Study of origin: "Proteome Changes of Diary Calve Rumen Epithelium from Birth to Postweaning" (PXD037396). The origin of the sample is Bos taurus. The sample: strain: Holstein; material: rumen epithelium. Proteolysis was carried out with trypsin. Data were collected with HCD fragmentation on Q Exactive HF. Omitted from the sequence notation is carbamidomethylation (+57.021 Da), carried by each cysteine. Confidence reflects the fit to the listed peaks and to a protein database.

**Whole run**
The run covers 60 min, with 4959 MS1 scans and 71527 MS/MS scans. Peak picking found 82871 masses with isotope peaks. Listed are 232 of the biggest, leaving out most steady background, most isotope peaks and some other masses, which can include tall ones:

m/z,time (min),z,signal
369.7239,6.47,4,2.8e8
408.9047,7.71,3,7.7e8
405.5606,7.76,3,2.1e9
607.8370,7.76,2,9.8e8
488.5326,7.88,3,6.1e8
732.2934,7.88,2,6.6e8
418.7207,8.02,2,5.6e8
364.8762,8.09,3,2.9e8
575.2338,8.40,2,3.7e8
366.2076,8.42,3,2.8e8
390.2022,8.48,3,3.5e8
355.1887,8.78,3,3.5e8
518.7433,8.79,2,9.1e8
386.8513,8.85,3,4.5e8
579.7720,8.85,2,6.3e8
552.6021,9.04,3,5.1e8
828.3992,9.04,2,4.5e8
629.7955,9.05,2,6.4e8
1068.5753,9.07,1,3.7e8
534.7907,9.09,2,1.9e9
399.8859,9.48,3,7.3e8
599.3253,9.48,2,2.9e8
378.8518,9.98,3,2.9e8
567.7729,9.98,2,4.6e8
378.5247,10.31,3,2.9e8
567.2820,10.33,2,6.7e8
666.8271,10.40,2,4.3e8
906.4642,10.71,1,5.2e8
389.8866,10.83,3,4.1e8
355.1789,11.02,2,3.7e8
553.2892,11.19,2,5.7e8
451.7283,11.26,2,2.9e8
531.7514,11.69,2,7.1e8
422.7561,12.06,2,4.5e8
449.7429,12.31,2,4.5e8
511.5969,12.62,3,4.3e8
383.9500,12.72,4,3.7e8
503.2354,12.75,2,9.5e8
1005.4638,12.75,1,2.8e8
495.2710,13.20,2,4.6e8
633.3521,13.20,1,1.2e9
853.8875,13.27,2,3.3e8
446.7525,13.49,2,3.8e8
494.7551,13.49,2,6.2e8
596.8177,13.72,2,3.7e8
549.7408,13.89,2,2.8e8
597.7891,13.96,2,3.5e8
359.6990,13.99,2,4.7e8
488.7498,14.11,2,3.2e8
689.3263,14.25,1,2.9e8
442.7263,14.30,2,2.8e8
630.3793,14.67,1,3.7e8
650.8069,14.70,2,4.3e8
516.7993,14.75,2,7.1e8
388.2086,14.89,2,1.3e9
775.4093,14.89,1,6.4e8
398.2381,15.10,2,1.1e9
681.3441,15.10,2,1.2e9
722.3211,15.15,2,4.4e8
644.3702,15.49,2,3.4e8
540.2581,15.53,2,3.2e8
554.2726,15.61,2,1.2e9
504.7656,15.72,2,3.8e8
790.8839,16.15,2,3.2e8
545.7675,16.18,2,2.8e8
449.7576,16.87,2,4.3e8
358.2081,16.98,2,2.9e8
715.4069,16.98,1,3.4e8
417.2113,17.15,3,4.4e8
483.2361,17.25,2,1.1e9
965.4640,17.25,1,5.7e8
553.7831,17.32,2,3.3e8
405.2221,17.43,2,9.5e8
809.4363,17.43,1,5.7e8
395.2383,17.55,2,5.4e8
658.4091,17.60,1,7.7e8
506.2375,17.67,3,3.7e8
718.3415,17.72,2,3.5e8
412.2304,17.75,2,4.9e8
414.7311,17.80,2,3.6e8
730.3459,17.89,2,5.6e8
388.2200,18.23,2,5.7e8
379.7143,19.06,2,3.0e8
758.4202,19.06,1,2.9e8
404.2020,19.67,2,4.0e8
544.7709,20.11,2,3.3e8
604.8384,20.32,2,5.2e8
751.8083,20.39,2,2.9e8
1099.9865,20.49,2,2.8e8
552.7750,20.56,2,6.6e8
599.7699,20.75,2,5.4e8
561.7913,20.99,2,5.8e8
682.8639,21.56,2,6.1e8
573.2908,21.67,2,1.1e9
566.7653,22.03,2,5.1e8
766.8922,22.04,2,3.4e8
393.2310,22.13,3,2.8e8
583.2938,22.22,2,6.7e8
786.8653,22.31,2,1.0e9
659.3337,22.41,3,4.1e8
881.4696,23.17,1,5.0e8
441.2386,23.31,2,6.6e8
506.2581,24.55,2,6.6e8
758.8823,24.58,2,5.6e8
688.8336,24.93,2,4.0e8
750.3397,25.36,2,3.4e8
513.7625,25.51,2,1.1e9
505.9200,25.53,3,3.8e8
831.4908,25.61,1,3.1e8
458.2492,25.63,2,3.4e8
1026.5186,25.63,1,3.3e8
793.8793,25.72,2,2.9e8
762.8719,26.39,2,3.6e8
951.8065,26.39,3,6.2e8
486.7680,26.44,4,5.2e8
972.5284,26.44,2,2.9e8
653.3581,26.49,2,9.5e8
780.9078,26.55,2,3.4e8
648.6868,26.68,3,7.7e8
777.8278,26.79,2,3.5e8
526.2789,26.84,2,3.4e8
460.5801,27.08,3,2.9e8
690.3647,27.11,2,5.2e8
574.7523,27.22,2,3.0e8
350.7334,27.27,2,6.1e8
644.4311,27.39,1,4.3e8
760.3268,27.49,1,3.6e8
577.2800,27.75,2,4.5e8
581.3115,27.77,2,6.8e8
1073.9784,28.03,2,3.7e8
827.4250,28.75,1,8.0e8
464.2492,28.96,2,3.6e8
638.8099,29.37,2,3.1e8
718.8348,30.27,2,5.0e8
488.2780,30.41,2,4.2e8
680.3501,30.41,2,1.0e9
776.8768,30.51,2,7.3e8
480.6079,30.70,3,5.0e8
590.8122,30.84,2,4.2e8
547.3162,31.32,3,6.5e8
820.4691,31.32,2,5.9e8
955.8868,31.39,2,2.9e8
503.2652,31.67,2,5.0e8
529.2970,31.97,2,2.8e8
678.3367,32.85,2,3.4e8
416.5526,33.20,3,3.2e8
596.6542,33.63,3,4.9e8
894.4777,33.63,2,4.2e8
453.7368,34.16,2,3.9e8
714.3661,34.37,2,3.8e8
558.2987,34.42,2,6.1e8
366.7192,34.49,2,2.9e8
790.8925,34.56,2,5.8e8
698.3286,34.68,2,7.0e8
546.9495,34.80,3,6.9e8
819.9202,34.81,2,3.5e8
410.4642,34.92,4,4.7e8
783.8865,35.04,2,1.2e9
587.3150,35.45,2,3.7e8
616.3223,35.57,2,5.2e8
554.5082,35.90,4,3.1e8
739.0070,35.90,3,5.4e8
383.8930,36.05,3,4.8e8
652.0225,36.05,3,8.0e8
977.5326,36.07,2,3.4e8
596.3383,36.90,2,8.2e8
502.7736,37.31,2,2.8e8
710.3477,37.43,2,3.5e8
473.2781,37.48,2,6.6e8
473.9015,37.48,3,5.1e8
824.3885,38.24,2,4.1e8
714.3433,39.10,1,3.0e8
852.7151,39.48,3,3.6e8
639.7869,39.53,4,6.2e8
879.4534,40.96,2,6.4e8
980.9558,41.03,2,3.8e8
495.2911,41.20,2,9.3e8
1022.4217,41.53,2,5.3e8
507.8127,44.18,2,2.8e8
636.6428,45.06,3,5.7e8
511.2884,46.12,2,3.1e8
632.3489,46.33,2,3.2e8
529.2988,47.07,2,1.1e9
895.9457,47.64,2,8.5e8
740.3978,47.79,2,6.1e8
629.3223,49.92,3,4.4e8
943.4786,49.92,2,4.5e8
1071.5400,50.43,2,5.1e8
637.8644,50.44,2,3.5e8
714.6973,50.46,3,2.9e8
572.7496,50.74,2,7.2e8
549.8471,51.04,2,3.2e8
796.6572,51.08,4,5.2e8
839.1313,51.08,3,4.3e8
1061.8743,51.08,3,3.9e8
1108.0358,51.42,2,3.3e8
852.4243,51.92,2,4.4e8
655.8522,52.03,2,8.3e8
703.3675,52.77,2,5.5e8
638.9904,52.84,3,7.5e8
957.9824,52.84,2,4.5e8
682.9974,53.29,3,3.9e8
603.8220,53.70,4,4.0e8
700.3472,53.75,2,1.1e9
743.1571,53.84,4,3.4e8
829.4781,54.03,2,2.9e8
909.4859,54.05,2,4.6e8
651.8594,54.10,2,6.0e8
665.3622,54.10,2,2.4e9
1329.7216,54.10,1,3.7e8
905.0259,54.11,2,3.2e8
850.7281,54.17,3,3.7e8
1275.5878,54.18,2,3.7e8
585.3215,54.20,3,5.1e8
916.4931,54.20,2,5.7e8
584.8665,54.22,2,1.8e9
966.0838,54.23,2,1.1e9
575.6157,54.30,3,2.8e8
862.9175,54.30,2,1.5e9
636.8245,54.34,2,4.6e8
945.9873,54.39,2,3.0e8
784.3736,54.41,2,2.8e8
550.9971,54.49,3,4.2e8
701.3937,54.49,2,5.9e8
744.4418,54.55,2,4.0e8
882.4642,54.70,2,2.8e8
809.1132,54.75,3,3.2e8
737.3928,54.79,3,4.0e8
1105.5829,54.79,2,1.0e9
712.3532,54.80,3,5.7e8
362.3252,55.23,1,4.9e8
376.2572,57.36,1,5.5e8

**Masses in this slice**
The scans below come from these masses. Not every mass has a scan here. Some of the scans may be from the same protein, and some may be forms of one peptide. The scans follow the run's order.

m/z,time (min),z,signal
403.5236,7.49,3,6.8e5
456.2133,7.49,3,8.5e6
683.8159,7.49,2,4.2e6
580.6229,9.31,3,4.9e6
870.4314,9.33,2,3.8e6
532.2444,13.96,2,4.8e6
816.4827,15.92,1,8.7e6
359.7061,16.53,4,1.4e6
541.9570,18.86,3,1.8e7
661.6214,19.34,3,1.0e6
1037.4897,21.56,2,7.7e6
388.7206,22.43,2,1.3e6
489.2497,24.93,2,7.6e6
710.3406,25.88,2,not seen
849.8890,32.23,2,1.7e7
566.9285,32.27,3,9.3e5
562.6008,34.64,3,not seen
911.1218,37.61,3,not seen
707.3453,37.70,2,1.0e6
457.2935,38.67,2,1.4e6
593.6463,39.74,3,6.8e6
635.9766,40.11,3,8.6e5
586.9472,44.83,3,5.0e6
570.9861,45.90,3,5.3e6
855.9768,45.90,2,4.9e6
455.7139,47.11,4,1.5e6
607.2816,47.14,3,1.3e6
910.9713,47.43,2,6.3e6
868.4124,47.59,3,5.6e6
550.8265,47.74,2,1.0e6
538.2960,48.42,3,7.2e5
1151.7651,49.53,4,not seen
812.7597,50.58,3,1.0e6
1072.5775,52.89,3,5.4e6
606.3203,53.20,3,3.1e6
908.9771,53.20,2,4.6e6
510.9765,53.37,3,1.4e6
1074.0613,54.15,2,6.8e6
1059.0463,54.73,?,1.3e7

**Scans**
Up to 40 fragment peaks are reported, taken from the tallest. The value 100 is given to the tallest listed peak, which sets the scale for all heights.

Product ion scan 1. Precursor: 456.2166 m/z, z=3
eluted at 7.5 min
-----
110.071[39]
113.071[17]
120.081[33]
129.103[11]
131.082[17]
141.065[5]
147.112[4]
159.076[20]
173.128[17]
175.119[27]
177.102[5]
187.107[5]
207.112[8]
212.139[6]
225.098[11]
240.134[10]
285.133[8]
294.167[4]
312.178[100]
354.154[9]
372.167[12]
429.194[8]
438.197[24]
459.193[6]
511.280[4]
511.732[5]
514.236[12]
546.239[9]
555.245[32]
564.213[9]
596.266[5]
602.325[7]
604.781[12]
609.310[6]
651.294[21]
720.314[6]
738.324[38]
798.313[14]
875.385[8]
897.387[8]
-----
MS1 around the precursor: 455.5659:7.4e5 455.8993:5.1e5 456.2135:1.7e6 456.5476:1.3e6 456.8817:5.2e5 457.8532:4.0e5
Top hit: GTVSFHSHSDHR 90%
Fragment matches: y1 = 175.119 | y2 = 312.178 | y4 = 514.236 | y5 = 651.294 | y6 = 738.324 | y7 = 875.385 | y7^2 = 438.197 | y8^2 = 511.732 | y9^2 = 555.245 | y10^2 = 604.781 | b2 = 159.076 | y2-H2O = 294.167 | y6-H2O = 720.314 | y7-H2O^2 = 429.194 | y9-H2O^2 = 546.239 | y10-NH3^2 = 596.266 | b2-H2O = 141.065 | b3-H2O = 240.134 | a2 = 131.082 | int VS = 187.107 | int HS = 225.098 | int FH = 285.133 | int SFH-H2O = 354.154 | int SFH = 372.167 | imm(H) = 110.071 | imm(F) = 120.081

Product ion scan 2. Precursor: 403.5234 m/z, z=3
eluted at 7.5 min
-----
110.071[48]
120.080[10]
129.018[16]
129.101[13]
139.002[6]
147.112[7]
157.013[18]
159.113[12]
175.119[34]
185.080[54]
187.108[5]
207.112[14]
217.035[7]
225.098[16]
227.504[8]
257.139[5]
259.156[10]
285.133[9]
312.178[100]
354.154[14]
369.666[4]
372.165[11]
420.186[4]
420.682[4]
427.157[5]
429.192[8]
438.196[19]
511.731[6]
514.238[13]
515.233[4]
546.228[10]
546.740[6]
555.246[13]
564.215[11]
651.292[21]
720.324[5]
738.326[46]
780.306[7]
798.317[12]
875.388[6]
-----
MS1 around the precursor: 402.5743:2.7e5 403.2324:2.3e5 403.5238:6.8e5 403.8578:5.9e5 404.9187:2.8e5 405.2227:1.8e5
Relative to scan 1, the neutral mass is about 158.08 Da lighter. The two peak together, so the shorter may have broken off the longer in the ion source. Shared peaks include that scan's y2, y4, y5, y6, y7, y7^2, y8^2 and y9^2.
Top hit: VSFHSHSDHR 99%
Fragment matches: y1 = 175.119 | y2 = 312.178 | y4 = 514.238 | y5 = 651.292 | y6 = 738.326 | y6^2 = 369.666 | y7 = 875.388 | y7^2 = 438.196 | y8^2 = 511.731 | y9^2 = 555.246 | b2 = 187.108 | y7-H2O^2 = 429.192 | a2 = 159.113 | int HS = 225.098 | int FH-CO = 257.139 | int FH = 285.133 | int SFH-H2O = 354.154 | int SFH = 372.165 | int SHSD = 427.157 | imm(H) = 110.071 | imm(F) = 120.080

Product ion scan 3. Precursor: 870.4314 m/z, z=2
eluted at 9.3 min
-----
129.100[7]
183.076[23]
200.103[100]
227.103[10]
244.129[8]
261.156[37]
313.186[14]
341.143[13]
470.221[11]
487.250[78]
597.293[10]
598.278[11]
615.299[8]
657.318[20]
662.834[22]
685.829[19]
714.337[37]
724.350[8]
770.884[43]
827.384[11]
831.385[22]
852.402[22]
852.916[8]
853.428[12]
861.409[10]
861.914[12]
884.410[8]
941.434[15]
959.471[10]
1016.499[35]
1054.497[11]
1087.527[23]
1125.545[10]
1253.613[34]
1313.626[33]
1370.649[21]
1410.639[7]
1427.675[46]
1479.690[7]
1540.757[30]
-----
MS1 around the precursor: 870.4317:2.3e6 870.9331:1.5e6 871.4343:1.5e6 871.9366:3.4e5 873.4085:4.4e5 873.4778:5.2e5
Top hit: AQLGGPEAGKSEQPENK 99%
Fragment matches: y2 = 261.156 | y4 = 487.250 | y5 = 615.299 | y7 = 831.385 | y8 = 959.471 | y9 = 1016.499 | y10 = 1087.527 | y12 = 1313.626 | y12^2 = 657.318 | y13 = 1370.649 | y13^2 = 685.829 | y14 = 1427.675 | y14^2 = 714.337 | y15 = 1540.757 | y15^2 = 770.884 | b2 = 200.103 | b3 = 313.186 | b8 = 724.350 | b12 = 1125.545 | b13 = 1253.613 | b15 = 1479.690 | y1-H2O = 129.100 | y2-NH3 = 244.129 | y4-NH3 = 470.221 | y5-H2O = 597.293 | y5-NH3 = 598.278 | y14-NH3 = 1410.639 | b2-NH3 = 183.076 | precursor-NH3^2 = 861.914 | int PE = 227.103 | int PEN = 341.143

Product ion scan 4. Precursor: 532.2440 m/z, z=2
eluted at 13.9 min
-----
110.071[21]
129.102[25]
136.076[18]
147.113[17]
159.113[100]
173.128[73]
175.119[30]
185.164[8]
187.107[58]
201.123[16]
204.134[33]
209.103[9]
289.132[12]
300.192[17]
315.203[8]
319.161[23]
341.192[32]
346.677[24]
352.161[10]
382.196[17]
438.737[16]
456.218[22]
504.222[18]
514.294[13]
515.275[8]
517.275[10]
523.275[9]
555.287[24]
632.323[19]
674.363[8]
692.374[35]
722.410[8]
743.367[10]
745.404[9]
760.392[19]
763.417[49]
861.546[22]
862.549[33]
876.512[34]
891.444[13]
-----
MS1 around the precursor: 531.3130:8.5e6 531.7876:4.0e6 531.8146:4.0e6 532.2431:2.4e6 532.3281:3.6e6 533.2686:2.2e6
Top hit: unidentified

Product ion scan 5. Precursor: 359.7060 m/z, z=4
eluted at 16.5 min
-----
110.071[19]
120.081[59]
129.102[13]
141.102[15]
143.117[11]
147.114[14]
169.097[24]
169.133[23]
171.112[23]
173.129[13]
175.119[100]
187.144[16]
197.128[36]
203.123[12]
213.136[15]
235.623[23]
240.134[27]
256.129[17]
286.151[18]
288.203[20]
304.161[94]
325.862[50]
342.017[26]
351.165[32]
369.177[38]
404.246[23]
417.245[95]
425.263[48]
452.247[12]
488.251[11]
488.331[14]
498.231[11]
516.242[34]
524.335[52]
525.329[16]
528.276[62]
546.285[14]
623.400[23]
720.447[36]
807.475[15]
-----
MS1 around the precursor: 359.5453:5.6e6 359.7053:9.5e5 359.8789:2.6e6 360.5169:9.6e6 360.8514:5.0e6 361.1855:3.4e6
Top hit: AVTLLHSHTITSR 45%; or KPHERKQNLER via the M+1 peak 15%
The fragments do not clearly separate these candidates.
Fragment matches for the leading candidate: y1 = 175.119 | b2 = 171.112 | a2 = 143.117 | imm(H) = 110.071

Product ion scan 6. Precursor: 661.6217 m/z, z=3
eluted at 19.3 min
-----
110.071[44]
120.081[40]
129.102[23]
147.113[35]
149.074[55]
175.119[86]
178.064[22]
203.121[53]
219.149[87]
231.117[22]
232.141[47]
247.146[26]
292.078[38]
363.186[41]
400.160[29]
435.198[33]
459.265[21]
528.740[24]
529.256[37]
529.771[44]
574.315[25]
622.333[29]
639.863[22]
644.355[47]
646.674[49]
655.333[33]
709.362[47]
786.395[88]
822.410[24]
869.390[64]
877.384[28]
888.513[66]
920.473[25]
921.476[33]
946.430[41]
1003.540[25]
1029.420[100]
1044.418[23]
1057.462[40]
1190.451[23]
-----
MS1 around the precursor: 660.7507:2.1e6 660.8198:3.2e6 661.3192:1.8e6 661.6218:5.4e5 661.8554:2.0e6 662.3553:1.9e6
Top hit: MVLTEMPHHSEEEEER 60%
Fragment matches: y1 = 175.119 | y8 = 1044.418 | b2 = 231.117 | a2 = 203.121 | imm(H) = 110.071
Apparently also in the isolation window: MCCCSYNIGR, 2+, precursor 660.75. Ions: y2 = 232.141 | b2 = 292.078 | y4 = 459.265 | y5 = 622.333 | y6 = 709.362 | y7 = 869.390 | y8 = 1029.420

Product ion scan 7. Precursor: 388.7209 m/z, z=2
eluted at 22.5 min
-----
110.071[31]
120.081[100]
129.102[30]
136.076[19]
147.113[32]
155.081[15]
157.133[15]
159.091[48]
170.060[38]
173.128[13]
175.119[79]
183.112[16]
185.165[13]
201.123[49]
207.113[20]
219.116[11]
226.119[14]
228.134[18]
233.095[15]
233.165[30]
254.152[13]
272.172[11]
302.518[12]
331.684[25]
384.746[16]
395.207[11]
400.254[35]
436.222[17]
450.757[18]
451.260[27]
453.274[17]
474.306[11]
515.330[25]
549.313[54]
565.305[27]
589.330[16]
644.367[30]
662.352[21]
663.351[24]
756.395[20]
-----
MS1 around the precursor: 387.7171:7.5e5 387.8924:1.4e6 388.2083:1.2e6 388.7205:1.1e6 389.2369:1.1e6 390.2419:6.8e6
Top hit: LNIM(+15.99)AAK 60%; or LNIASMK 15%
The fragments do not clearly separate these candidates.
Fragment matches for the leading candidate: y1 = 147.113 | y4 = 436.222 | y5 = 549.313 | y6 = 663.351 | b2 = 228.134 | y1-H2O = 129.102 | y2-NH3 = 201.123

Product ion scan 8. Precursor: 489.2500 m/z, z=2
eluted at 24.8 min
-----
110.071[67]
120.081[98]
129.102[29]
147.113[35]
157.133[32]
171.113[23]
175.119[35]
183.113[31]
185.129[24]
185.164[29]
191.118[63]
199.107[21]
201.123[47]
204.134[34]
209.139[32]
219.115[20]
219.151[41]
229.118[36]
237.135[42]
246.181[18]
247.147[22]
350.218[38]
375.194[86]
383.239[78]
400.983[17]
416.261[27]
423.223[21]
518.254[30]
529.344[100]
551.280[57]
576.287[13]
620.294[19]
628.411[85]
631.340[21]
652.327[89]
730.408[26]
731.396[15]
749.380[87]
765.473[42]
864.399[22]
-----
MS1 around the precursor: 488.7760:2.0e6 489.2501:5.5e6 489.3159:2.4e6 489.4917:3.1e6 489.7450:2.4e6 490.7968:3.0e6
Top hit: LDPTGAFEK 99%
Fragment matches: y1 = 147.113 | y3 = 423.223 | y5 = 551.280 | y6 = 652.327 | y7 = 749.380 | y7^2 = 375.194 | y8 = 864.399 | b2 = 229.118 | y1-H2O = 129.102 | a2 = 201.123 | imm(F) = 120.081
Apparently also in the isolation window: LVHVIGALR, 2+, precursor 489.32. Ions: y1 = 175.119 | b3 = 350.218 | y4 = 416.261 | y5 = 529.344 | y6 = 628.411 | y7 = 765.473

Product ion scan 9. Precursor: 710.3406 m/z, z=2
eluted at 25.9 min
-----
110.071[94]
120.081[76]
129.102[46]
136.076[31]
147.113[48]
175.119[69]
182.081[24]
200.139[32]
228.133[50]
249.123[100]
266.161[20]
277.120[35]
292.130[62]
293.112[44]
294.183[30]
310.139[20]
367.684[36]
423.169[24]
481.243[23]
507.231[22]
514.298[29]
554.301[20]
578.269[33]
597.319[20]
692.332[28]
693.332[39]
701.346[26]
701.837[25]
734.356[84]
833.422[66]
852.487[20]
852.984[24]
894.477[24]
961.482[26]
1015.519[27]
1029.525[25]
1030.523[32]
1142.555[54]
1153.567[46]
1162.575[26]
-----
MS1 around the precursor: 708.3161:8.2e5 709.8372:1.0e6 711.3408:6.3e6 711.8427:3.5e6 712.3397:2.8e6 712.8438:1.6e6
Top hit: QEFGGGGSSVPLER 80%
Fragment matches: y1 = 175.119 | y4 = 514.298 | y11 = 1015.519 | y12 = 1162.575 | precursor-H2O^2 = 701.346 | precursor-NH3^2 = 701.837 | imm(F) = 120.081

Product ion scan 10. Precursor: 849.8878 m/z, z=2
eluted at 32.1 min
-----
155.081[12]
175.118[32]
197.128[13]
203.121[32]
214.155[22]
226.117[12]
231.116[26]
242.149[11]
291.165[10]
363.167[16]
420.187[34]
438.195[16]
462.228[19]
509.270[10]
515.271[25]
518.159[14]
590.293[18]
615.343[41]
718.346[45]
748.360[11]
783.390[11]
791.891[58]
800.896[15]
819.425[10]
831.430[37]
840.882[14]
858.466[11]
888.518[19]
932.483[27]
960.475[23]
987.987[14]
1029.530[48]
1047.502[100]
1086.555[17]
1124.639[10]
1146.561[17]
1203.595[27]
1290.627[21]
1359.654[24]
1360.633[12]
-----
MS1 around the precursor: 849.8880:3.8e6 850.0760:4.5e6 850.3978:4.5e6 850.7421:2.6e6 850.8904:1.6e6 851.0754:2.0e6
Top hit: QLS(+79.97)SGVSEIQQTADR 90%; or QLSS(+79.97)GVSEIQQTADR 5%
The fragments leave the site open.
Fragment matches for the leading candidate: y1 = 175.118 | y4 = 462.228 | y5 = 590.293 | y6 = 718.346 | y7 = 831.430 | y8 = 960.475 | y9 = 1047.502 | y10 = 1146.561 | y11 = 1203.595 | y12 = 1290.627 | b2 = 242.149 | y13-H3PO4 = 1359.654 | a2 = 214.155 | precursor-H3PO4^2 = 800.896 | precursor-H2O^2 = 840.882

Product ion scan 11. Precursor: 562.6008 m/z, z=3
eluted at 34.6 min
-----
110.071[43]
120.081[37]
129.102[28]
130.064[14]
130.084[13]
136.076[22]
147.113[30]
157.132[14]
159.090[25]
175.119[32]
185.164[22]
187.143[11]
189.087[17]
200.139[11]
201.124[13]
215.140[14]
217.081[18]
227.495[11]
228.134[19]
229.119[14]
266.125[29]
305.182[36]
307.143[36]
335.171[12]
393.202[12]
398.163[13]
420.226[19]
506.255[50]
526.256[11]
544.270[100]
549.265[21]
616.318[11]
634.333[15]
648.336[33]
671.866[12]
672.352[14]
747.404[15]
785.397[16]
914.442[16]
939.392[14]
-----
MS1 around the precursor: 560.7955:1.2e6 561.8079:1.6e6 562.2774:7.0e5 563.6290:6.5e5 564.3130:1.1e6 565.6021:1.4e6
Top hit: HQPSWSSEVVELCK 99%
Fragment matches: y1 = 147.113 | y2 = 307.143 | y3 = 420.226 | y4 = 549.265 | y5 = 648.336 | y6 = 747.404 | b2 = 266.125 | b8 = 939.392 | y1-H2O = 129.102 | y1-NH3 = 130.084 | imm(H) = 110.071 | imm(W) = 159.090

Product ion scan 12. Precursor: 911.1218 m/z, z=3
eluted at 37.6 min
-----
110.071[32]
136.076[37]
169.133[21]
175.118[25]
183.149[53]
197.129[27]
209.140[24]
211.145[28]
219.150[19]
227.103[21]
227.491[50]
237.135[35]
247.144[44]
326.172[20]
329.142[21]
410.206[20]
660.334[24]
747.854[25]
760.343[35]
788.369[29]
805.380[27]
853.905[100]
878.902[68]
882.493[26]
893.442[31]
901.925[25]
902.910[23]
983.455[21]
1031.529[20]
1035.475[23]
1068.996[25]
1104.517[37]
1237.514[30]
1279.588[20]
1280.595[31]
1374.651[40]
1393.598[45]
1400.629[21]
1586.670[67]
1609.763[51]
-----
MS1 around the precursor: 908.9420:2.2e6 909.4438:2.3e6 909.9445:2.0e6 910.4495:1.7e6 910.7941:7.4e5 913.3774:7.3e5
Top hit: EPNAEVPRPIPHIGADYIPTEEER via the M+2 peak 30%
Fragment matches: y1 = 175.118 | y6 = 760.343 | y11 = 1279.588 | b2 = 227.103 | b8 = 893.442 | y12-H2O = 1374.651 | y14-NH3 = 1609.763 | y14-NH3^2 = 805.380 | b12-H2O^2 = 660.334 | int EVP = 326.172 | imm(H) = 110.071 | imm(Y) = 136.076 | y11 iso1 = 1280.595

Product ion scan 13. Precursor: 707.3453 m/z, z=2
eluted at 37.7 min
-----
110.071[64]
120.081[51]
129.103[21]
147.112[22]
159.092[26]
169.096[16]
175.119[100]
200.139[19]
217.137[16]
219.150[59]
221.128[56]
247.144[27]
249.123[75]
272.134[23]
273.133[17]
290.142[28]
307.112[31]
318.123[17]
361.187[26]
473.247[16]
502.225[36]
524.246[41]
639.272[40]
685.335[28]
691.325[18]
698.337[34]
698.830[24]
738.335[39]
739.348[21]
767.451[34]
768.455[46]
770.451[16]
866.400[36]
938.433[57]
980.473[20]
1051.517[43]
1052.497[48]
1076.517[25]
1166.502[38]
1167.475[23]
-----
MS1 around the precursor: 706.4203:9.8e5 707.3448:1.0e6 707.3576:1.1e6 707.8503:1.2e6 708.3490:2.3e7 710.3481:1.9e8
Top hit: HTVTELVAEDGSR 35%
Fragment matches: y1 = 175.119 | y10 = 1076.517 | precursor-H2O^2 = 698.337 | precursor-NH3^2 = 698.830 | imm(H) = 110.071

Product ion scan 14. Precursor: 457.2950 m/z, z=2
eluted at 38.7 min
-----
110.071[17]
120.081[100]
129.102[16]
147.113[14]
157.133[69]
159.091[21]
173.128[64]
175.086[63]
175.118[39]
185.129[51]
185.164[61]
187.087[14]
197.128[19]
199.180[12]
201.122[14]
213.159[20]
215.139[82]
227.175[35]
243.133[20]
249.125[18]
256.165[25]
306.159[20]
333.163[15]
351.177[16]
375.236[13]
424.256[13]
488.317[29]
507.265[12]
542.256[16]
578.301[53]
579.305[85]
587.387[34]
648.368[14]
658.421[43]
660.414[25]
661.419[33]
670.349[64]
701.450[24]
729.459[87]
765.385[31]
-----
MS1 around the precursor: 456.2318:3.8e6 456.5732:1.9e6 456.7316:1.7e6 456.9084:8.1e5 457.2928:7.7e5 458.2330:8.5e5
Top hit: ALAAVLLSR 99%
Fragment matches: y1 = 175.118 | y3 = 375.236 | y4 = 488.317 | y5 = 587.387 | y6 = 658.421 | y7 = 729.459 | b2 = 185.129 | b3 = 256.165 | a2 = 157.133

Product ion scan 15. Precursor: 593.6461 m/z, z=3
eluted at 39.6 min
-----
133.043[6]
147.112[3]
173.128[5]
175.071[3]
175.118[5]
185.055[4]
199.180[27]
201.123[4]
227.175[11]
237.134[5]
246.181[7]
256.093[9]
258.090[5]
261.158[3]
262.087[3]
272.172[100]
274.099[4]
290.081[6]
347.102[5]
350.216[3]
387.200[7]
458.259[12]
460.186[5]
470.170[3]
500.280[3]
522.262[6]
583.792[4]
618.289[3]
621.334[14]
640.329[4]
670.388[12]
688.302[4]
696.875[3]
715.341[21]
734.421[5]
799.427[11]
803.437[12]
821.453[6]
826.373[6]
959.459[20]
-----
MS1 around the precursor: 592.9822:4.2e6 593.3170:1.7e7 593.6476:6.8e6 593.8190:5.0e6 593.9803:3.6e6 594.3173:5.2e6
Top hit: DSALLLSACSHLLHNK 90%
Fragment matches: y1 = 147.112 | y2 = 261.158 | y10^2 = 583.792 | y11^2 = 640.329 | y12^2 = 696.875 | b3 = 274.099 | b5 = 500.280 | b2-H2O = 185.055 | b3-H2O = 256.093 | a2 = 175.071 | imm(C(cam)) = 133.043
Apparently also in the isolation window: LLCEGLLDPR, 2+, precursor 593.32. Ions: y1 = 175.118 | b2 = 227.175 | y2 = 272.172 | y3 = 387.200 | y6 = 670.388 | y7 = 799.427 | y8 = 959.459

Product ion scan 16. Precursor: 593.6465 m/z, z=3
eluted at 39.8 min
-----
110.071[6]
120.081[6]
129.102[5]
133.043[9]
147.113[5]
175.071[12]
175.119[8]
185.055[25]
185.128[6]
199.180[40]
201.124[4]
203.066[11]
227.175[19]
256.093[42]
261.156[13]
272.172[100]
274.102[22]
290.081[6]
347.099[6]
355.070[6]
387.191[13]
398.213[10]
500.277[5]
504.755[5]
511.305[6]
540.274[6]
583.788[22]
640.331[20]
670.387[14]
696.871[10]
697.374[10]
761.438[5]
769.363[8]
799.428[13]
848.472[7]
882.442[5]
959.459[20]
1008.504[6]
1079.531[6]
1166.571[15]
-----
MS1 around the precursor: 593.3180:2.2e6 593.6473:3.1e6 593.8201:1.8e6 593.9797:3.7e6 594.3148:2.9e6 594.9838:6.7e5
The same precursor as scan 15 and at about the same time. Shared peaks include that scan's b3, b5, y1, y2, y10^2, y11^2 and y12^2.
Top hit: DSALLLSACSHLLHNK 99%
Fragment matches: y1 = 147.113 | y2 = 261.156 | y3 = 398.213 | y4 = 511.305 | y6 = 761.438 | y7 = 848.472 | y8 = 1008.504 | y8^2 = 504.755 | y9 = 1079.531 | y9^2 = 540.274 | y10 = 1166.571 | y10^2 = 583.788 | y11^2 = 640.331 | y12^2 = 696.871 | b2 = 203.066 | b3 = 274.102 | b4 = 387.191 | b5 = 500.277 | y1-H2O = 129.102 | b2-H2O = 185.055 | b3-H2O = 256.093 | a2 = 175.071 | int AL = 185.128 | int LL-CO = 199.180 | int LS = 201.124 | int LL = 227.175 | imm(H) = 110.071 | imm(C(cam)) = 133.043 | y12^2 iso1 = 697.374

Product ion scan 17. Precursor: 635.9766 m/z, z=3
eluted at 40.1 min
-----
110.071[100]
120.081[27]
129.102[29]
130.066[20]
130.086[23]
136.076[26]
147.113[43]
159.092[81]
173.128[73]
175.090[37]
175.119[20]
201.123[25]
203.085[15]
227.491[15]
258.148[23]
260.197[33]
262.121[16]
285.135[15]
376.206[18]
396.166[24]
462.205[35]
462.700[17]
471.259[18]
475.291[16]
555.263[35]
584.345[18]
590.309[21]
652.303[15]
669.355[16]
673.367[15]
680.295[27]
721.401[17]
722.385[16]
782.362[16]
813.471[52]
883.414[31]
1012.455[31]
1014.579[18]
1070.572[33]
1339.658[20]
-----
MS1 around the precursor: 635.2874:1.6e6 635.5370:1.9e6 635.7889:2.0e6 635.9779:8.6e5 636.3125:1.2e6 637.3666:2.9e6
Top hit: MALNHPYFNDLDSQIK 90%
Fragment matches: y1 = 147.113 | y2 = 260.197 | y4 = 475.291 | y5 = 590.309 | y11 = 1339.658 | b2 = 203.085 | y1-H2O = 129.102 | y1-NH3 = 130.086 | a2 = 175.090 | imm(H) = 110.071 | imm(F) = 120.081 | imm(Y) = 136.076

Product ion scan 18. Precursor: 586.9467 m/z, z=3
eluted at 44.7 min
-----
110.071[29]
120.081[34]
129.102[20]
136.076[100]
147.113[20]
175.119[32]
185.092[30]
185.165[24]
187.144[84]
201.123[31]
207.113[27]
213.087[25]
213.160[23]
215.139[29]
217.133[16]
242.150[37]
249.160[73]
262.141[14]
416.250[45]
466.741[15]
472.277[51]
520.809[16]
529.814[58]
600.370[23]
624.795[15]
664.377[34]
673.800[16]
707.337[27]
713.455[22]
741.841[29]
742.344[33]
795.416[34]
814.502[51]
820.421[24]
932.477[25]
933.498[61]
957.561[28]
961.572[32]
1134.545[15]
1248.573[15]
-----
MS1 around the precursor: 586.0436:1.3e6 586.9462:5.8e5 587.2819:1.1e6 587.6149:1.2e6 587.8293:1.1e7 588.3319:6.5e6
Top hit: YLSFNSDHMTFLQR 99%
Fragment matches: y1 = 175.119 | y5 = 664.377 | y6 = 795.416 | y7 = 932.477 | y7^2 = 466.741 | y10 = 1248.573 | y10^2 = 624.795 | y12^2 = 741.841 | a2 = 249.160 | imm(H) = 110.071 | imm(F) = 120.081 | imm(Y) = 136.076 | y12^2 iso1 = 742.344

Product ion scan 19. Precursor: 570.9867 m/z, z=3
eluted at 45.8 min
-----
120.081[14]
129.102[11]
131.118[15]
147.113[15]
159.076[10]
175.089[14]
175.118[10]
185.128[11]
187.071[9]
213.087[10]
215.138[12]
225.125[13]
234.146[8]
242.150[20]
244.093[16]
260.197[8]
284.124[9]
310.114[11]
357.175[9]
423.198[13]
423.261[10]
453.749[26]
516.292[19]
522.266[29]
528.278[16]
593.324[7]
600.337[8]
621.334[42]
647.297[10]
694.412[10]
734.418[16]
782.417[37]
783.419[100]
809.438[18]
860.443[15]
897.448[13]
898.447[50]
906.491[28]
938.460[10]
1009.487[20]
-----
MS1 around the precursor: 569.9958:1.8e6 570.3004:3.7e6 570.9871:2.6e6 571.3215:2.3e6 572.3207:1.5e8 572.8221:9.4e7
Top hit: GHDIVVLAPDASIYIK 99%
Fragment matches: y1 = 147.113 | y2 = 260.197 | y3 = 423.261 | y6 = 694.412 | y7 = 809.438 | y8 = 906.491 | y8^2 = 453.749 | b3 = 310.114 | b4 = 423.198 | b5 = 522.266 | b6 = 621.334 | b7 = 734.418 | y1-H2O = 129.102 | int APD = 284.124 | int PDASIY = 647.297

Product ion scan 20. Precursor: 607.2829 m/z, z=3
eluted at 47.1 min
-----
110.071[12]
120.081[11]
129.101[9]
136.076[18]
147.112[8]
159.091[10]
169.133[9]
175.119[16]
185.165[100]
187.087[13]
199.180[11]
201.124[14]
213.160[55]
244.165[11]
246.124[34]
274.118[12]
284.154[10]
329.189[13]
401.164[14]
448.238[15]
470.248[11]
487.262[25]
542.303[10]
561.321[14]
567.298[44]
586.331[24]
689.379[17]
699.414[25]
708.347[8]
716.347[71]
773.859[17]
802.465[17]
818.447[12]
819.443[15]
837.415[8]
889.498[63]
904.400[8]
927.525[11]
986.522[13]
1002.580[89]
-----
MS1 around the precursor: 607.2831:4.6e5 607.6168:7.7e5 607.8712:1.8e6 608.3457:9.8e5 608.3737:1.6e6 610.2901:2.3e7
Top hit: SWDPFRDWYPAHSR 90%
Fragment matches: y1 = 175.119 | y4 = 470.248 | y5 = 567.298 | y5^2 = 284.154 | y11^2 = 716.347 | y12^2 = 773.859 | b2 = 274.118 | b7 = 904.400 | a2 = 246.124 | imm(H) = 110.071 | imm(F) = 120.081 | imm(Y) = 136.076 | imm(W) = 159.091

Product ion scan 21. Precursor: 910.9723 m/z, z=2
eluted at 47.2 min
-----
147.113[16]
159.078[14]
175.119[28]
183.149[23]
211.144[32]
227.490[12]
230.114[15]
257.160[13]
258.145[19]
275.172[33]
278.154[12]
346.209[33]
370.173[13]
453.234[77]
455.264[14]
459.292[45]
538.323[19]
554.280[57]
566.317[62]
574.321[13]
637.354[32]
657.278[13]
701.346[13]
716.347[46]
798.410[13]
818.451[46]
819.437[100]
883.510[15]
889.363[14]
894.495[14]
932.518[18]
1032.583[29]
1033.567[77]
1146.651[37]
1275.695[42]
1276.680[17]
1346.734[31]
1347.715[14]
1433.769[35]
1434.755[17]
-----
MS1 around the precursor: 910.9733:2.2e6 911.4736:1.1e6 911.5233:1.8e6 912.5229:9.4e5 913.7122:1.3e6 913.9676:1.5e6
Top hit: SATQSAEITIPVTFQ(+0.98)AR 85%
Fragment matches: y1 = 175.119 | y7 = 819.437 | y8 = 932.518 | y9 = 1033.567 | y10 = 1146.651 | y11 = 1275.695 | y12 = 1346.734 | y13 = 1433.769 | b2 = 159.078 | b4-H2O = 370.173 | b7-H2O = 657.278

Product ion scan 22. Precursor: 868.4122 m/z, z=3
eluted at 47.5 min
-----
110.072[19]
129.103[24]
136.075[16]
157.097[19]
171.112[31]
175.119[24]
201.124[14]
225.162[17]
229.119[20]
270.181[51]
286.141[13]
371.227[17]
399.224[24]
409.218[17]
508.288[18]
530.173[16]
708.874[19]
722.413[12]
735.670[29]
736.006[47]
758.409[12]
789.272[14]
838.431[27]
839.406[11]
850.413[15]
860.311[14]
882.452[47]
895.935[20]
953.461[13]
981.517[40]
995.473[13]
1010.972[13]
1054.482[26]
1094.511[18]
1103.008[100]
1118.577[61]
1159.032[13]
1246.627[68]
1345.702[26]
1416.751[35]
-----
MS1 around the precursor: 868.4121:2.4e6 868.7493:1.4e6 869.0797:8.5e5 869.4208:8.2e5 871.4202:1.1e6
Top hit: LGVEPSDDDCVAVQHVCTIVSFR 99%
Fragment matches: y1 = 175.119 | y3 = 409.218 | y4 = 508.288 | y6 = 722.413 | y7 = 882.452 | y8 = 981.517 | y9 = 1118.577 | y10 = 1246.627 | y11 = 1345.702 | y12 = 1416.751 | y12^2 = 708.874 | y13^2 = 758.409 | y14^2 = 838.431 | y15^2 = 895.935 | y16^2 = 953.461 | y17^2 = 1010.972 | y18^2 = 1054.482 | y19^2 = 1103.008 | b2 = 171.112 | b3 = 270.181 | b4 = 399.224 | a4 = 371.227 | int GV-CO = 129.103 | int GV = 157.097 | int VE-CO = 201.124 | int VE = 229.119 | int GVE = 286.141 | int PSDDD = 530.173 | imm(H) = 110.072

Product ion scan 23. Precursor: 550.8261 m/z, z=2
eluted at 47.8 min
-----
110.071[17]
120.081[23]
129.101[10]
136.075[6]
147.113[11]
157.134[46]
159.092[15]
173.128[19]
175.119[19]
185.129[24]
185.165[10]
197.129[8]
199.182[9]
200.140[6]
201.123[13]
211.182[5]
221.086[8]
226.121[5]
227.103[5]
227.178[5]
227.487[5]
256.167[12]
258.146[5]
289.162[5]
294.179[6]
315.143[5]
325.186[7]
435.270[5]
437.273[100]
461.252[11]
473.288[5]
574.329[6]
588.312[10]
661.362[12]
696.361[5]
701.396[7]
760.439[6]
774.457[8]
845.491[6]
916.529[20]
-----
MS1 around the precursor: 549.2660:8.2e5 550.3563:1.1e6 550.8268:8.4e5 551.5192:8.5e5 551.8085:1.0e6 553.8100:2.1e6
Top hit: AIAALSLWQK 99%
Fragment matches: y1 = 147.113 | y3 = 461.252 | y5 = 661.362 | y6 = 774.457 | y7 = 845.491 | y8 = 916.529 | b2 = 185.129 | b3 = 256.167 | y1-H2O = 129.101 | y2-NH3 = 258.146 | a2 = 157.134 | imm(W) = 159.092

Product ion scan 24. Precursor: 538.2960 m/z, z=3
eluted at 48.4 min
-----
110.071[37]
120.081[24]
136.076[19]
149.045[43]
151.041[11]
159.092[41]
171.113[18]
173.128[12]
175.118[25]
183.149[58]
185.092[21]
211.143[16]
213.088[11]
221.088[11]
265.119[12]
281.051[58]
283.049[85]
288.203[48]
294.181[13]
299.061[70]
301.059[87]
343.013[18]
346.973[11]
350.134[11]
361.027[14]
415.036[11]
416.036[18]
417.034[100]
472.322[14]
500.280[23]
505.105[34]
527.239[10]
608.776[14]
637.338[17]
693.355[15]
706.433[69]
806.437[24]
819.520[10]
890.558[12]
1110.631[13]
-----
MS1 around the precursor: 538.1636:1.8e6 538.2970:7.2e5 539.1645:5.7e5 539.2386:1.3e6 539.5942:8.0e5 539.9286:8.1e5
Top hit: EKNKHGLFWANIR 90%
Fragment matches: y1 = 175.118 | y2 = 288.203 | y6 = 806.437 | b4 = 500.280 | b5 = 637.338 | imm(H) = 110.071 | imm(F) = 120.081 | imm(W) = 159.092

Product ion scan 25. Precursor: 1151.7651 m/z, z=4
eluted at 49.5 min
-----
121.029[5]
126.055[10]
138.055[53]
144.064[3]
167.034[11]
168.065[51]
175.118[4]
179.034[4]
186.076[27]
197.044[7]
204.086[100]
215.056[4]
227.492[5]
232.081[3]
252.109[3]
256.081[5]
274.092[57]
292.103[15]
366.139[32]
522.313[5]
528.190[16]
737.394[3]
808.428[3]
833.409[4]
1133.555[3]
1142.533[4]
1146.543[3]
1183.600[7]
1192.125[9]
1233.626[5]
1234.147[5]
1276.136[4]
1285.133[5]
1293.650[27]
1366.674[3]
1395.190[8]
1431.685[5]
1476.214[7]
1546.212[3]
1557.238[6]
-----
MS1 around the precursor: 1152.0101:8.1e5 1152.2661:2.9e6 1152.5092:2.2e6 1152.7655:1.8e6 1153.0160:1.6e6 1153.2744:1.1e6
Top hit: unknown

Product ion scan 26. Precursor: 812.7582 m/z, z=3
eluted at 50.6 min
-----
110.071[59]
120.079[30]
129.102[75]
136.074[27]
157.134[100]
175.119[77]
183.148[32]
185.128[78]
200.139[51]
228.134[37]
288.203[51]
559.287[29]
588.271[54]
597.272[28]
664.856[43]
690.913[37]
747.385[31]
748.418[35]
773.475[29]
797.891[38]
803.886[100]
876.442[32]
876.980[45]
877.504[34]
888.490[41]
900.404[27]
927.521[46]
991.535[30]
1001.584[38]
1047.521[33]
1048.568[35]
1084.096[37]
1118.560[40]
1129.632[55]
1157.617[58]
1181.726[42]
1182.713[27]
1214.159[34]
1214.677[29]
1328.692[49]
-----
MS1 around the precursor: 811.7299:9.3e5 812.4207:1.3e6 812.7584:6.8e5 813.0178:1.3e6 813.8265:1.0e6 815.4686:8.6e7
Top hit: DALGRPHQCGTIQLDFQLPLR via the M+1 peak 90%
Fragment matches: y1 = 175.119 | y2 = 288.203 | y6 = 773.475 | y7 = 888.490 | y8 = 1001.584 | y9 = 1129.632 | b7 = 747.385 | b11^2 = 597.272 | b11-H2O^2 = 588.271 | imm(H) = 110.071 | imm(F) = 120.079

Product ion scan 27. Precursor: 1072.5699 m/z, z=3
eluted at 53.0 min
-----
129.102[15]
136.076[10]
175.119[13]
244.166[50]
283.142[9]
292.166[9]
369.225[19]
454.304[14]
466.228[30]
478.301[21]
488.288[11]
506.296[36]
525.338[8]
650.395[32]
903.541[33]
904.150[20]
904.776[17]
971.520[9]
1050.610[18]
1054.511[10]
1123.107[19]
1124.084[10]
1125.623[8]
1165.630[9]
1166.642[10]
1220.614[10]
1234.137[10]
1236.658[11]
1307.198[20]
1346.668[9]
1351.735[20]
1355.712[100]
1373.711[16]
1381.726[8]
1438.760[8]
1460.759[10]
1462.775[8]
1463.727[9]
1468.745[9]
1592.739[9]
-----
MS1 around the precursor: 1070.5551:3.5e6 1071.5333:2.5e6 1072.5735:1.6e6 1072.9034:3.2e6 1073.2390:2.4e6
Top hit: KYTLPPGVDPTLVSSSLSPEGTLTVEAPLPK + a sodium ion in place of a proton (+21.982 Da) (site open) 40%
Fragment matches: y2 = 244.166 | y4 = 454.304 | y5 = 525.338 | y13 = 1373.711 | y14 = 1460.759 | y22^2 = 1123.107 | y26^2 = 1307.198 | y27^2 = 1355.712 | y29^2 = 1462.775 | b2 = 292.166 | b4 = 506.296 | b9 = 971.520 | b27^2 = 1381.726 | y1-H2O = 129.102 | b4-H2O = 488.288 | a4 = 478.301 | int PPGVD = 466.228 | imm(Y) = 136.076

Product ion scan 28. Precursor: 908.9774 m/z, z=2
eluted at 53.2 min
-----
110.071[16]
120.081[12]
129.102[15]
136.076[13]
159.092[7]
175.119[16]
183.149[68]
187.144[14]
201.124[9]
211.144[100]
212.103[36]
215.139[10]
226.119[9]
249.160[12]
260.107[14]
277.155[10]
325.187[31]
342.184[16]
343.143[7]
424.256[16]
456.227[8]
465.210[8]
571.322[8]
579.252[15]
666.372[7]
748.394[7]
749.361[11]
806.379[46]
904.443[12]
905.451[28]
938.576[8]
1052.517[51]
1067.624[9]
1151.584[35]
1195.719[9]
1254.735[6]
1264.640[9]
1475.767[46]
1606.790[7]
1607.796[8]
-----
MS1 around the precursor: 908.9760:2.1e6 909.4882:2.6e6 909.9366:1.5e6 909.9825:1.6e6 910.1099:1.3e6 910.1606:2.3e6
Top hit: PIMPNIVFVGGINCASK 99%
Fragment matches: y4 = 465.210 | y5 = 579.252 | y7 = 749.361 | y8 = 806.379 | y9 = 905.451 | y10 = 1052.517 | y11 = 1151.584 | y14 = 1475.767 | y15 = 1606.790 | b2 = 211.144 | b3 = 342.184 | b6 = 666.372 | y1-H2O = 129.102 | a2 = 183.149 | int PN = 212.103 | int PNI = 325.187 | int MPN = 343.143 | int PNIV = 424.256 | int IMPN = 456.227 | int PNIVF = 571.322 | imm(F) = 120.081 | y15 iso1 = 1607.796

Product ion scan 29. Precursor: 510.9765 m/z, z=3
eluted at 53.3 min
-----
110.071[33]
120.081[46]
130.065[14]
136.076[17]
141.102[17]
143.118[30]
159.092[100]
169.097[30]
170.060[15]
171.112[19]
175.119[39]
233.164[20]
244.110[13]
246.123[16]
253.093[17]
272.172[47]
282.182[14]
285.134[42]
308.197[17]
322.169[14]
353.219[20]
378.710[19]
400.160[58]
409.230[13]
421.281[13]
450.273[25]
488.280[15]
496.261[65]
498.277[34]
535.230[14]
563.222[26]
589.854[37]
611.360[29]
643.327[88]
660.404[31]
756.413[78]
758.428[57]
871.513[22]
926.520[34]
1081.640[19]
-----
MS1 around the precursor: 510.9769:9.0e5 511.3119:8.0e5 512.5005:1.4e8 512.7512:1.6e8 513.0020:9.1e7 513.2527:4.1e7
Top hit: PALAPPLIFISHVR 99%
Fragment matches: y1 = 175.119 | y4 = 498.277 | y5 = 611.360 | y6 = 758.428 | y7 = 871.513 | y9 = 1081.640 | y10^2 = 589.854 | b2 = 169.097 | b3 = 282.182 | b4 = 353.219 | b5 = 450.273 | b7 = 660.404 | a2 = 141.102 | int PPL = 308.197 | int PPLI = 421.281 | imm(H) = 110.071 | imm(F) = 120.081

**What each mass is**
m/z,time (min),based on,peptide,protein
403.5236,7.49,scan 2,VSFHSHSDHR,CSDE1
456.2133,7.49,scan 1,GTVSFHSHSDHR,CSDE1
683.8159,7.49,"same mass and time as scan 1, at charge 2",GTVSFHSHSDHR,CSDE1
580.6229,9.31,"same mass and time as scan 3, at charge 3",AQLGGPEAGKSEQPENK,HSPB1
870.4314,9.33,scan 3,AQLGGPEAGKSEQPENK,HSPB1
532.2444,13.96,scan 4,unknown,-
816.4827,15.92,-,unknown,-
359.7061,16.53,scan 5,AVTLLHSHTITSR (only a guess),"GCN1, if the peptide is right"
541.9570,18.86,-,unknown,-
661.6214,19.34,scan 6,MVLTEMPHHSEEEEER (uncertain),"GCN1, if the peptide is right"
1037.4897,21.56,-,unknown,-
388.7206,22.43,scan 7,LNIM(+15.99)AAK (uncertain),-
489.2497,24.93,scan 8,LDPTGAFEK,DECR1
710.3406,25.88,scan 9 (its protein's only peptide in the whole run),QEFGGGGSSVPLER (uncertain),"ADAMTSL4, if the peptide is right (rests on one peptide)"
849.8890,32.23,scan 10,QLS(+79.97)SGVSEIQQTADR (site uncertain),HSPB1
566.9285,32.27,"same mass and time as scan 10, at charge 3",QLS(+79.97)SGVSEIQQTADR (site uncertain),HSPB1
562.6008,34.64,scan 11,HQPSWSSEVVELCK,ADA
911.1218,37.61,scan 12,EPNAEVPRPIPHIGADYIPTEEER via the M+2 peak (only a guess),"Ociad1, if the peptide is right"
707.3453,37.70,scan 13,HTVTELVAEDGSR (only a guess),"TRABD, if the peptide is right"
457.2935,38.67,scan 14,ALAAVLLSR,GCN1
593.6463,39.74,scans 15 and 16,DSALLLSACSHLLHNK,UGT1A1
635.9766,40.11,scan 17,MALNHPYFNDLDSQIK,CDK1
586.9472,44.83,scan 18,YLSFNSDHMTFLQR,UGT1A1
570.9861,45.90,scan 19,GHDIVVLAPDASIYIK,UGT1A1
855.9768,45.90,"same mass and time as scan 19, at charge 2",GHDIVVLAPDASIYIK,UGT1A1
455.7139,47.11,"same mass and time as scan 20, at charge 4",SWDPFRDWYPAHSR,HSPB1
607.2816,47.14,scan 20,SWDPFRDWYPAHSR,HSPB1
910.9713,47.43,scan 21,SATQSAEITIPVTFQ(+0.98)AR,HSPB1
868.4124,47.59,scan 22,LGVEPSDDDCVAVQHVCTIVSFR,HK1
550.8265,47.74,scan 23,AIAALSLWQK,TRABD
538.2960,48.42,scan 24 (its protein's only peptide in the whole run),EKNKHGLFWANIR,TLR6 (rests on one peptide)
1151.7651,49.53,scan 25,unknown,-
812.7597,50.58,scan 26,DALGRPHQCGTIQLDFQLPLR via the M+1 peak,TARS2
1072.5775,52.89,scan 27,KYTLPPGVDPTLVSSSLSPEGTLTVEAPLPK with a sodium ion in place of a proton (+21.982 Da) (unlocalised) (only a guess),"HSPB1, if the peptide is right"
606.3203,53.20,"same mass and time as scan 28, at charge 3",PIMPNIVFVGGINCASK,UGT1A1
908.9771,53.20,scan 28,PIMPNIVFVGGINCASK,UGT1A1
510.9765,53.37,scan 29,PALAPPLIFISHVR,TRPM4
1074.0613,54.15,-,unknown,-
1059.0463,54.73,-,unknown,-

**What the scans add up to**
- Scans 1 and 2: 2 peptides of Cold shock domain-containing protein E1 (CSDE1, A0A3Q1ML77). These scans cover residues 462-473 of its 844 residues.
- Scans 3, 10, 20 and 21: 4 peptides of Heat shock protein beta-1 (HSPB1, Q3T149). These scans cover residues 15-28, 76-90 and 168-201 of its 201 residues. Scan 27 may belong here too.
- Scans 15, 16, 18, 19 and 28: 4 peptides of UDP-glucuronosyltransferase (UGT1A1, A7YWD3). These scans cover residues 54-69, 119-134, 196-209 and 267-283 of its 533 residues.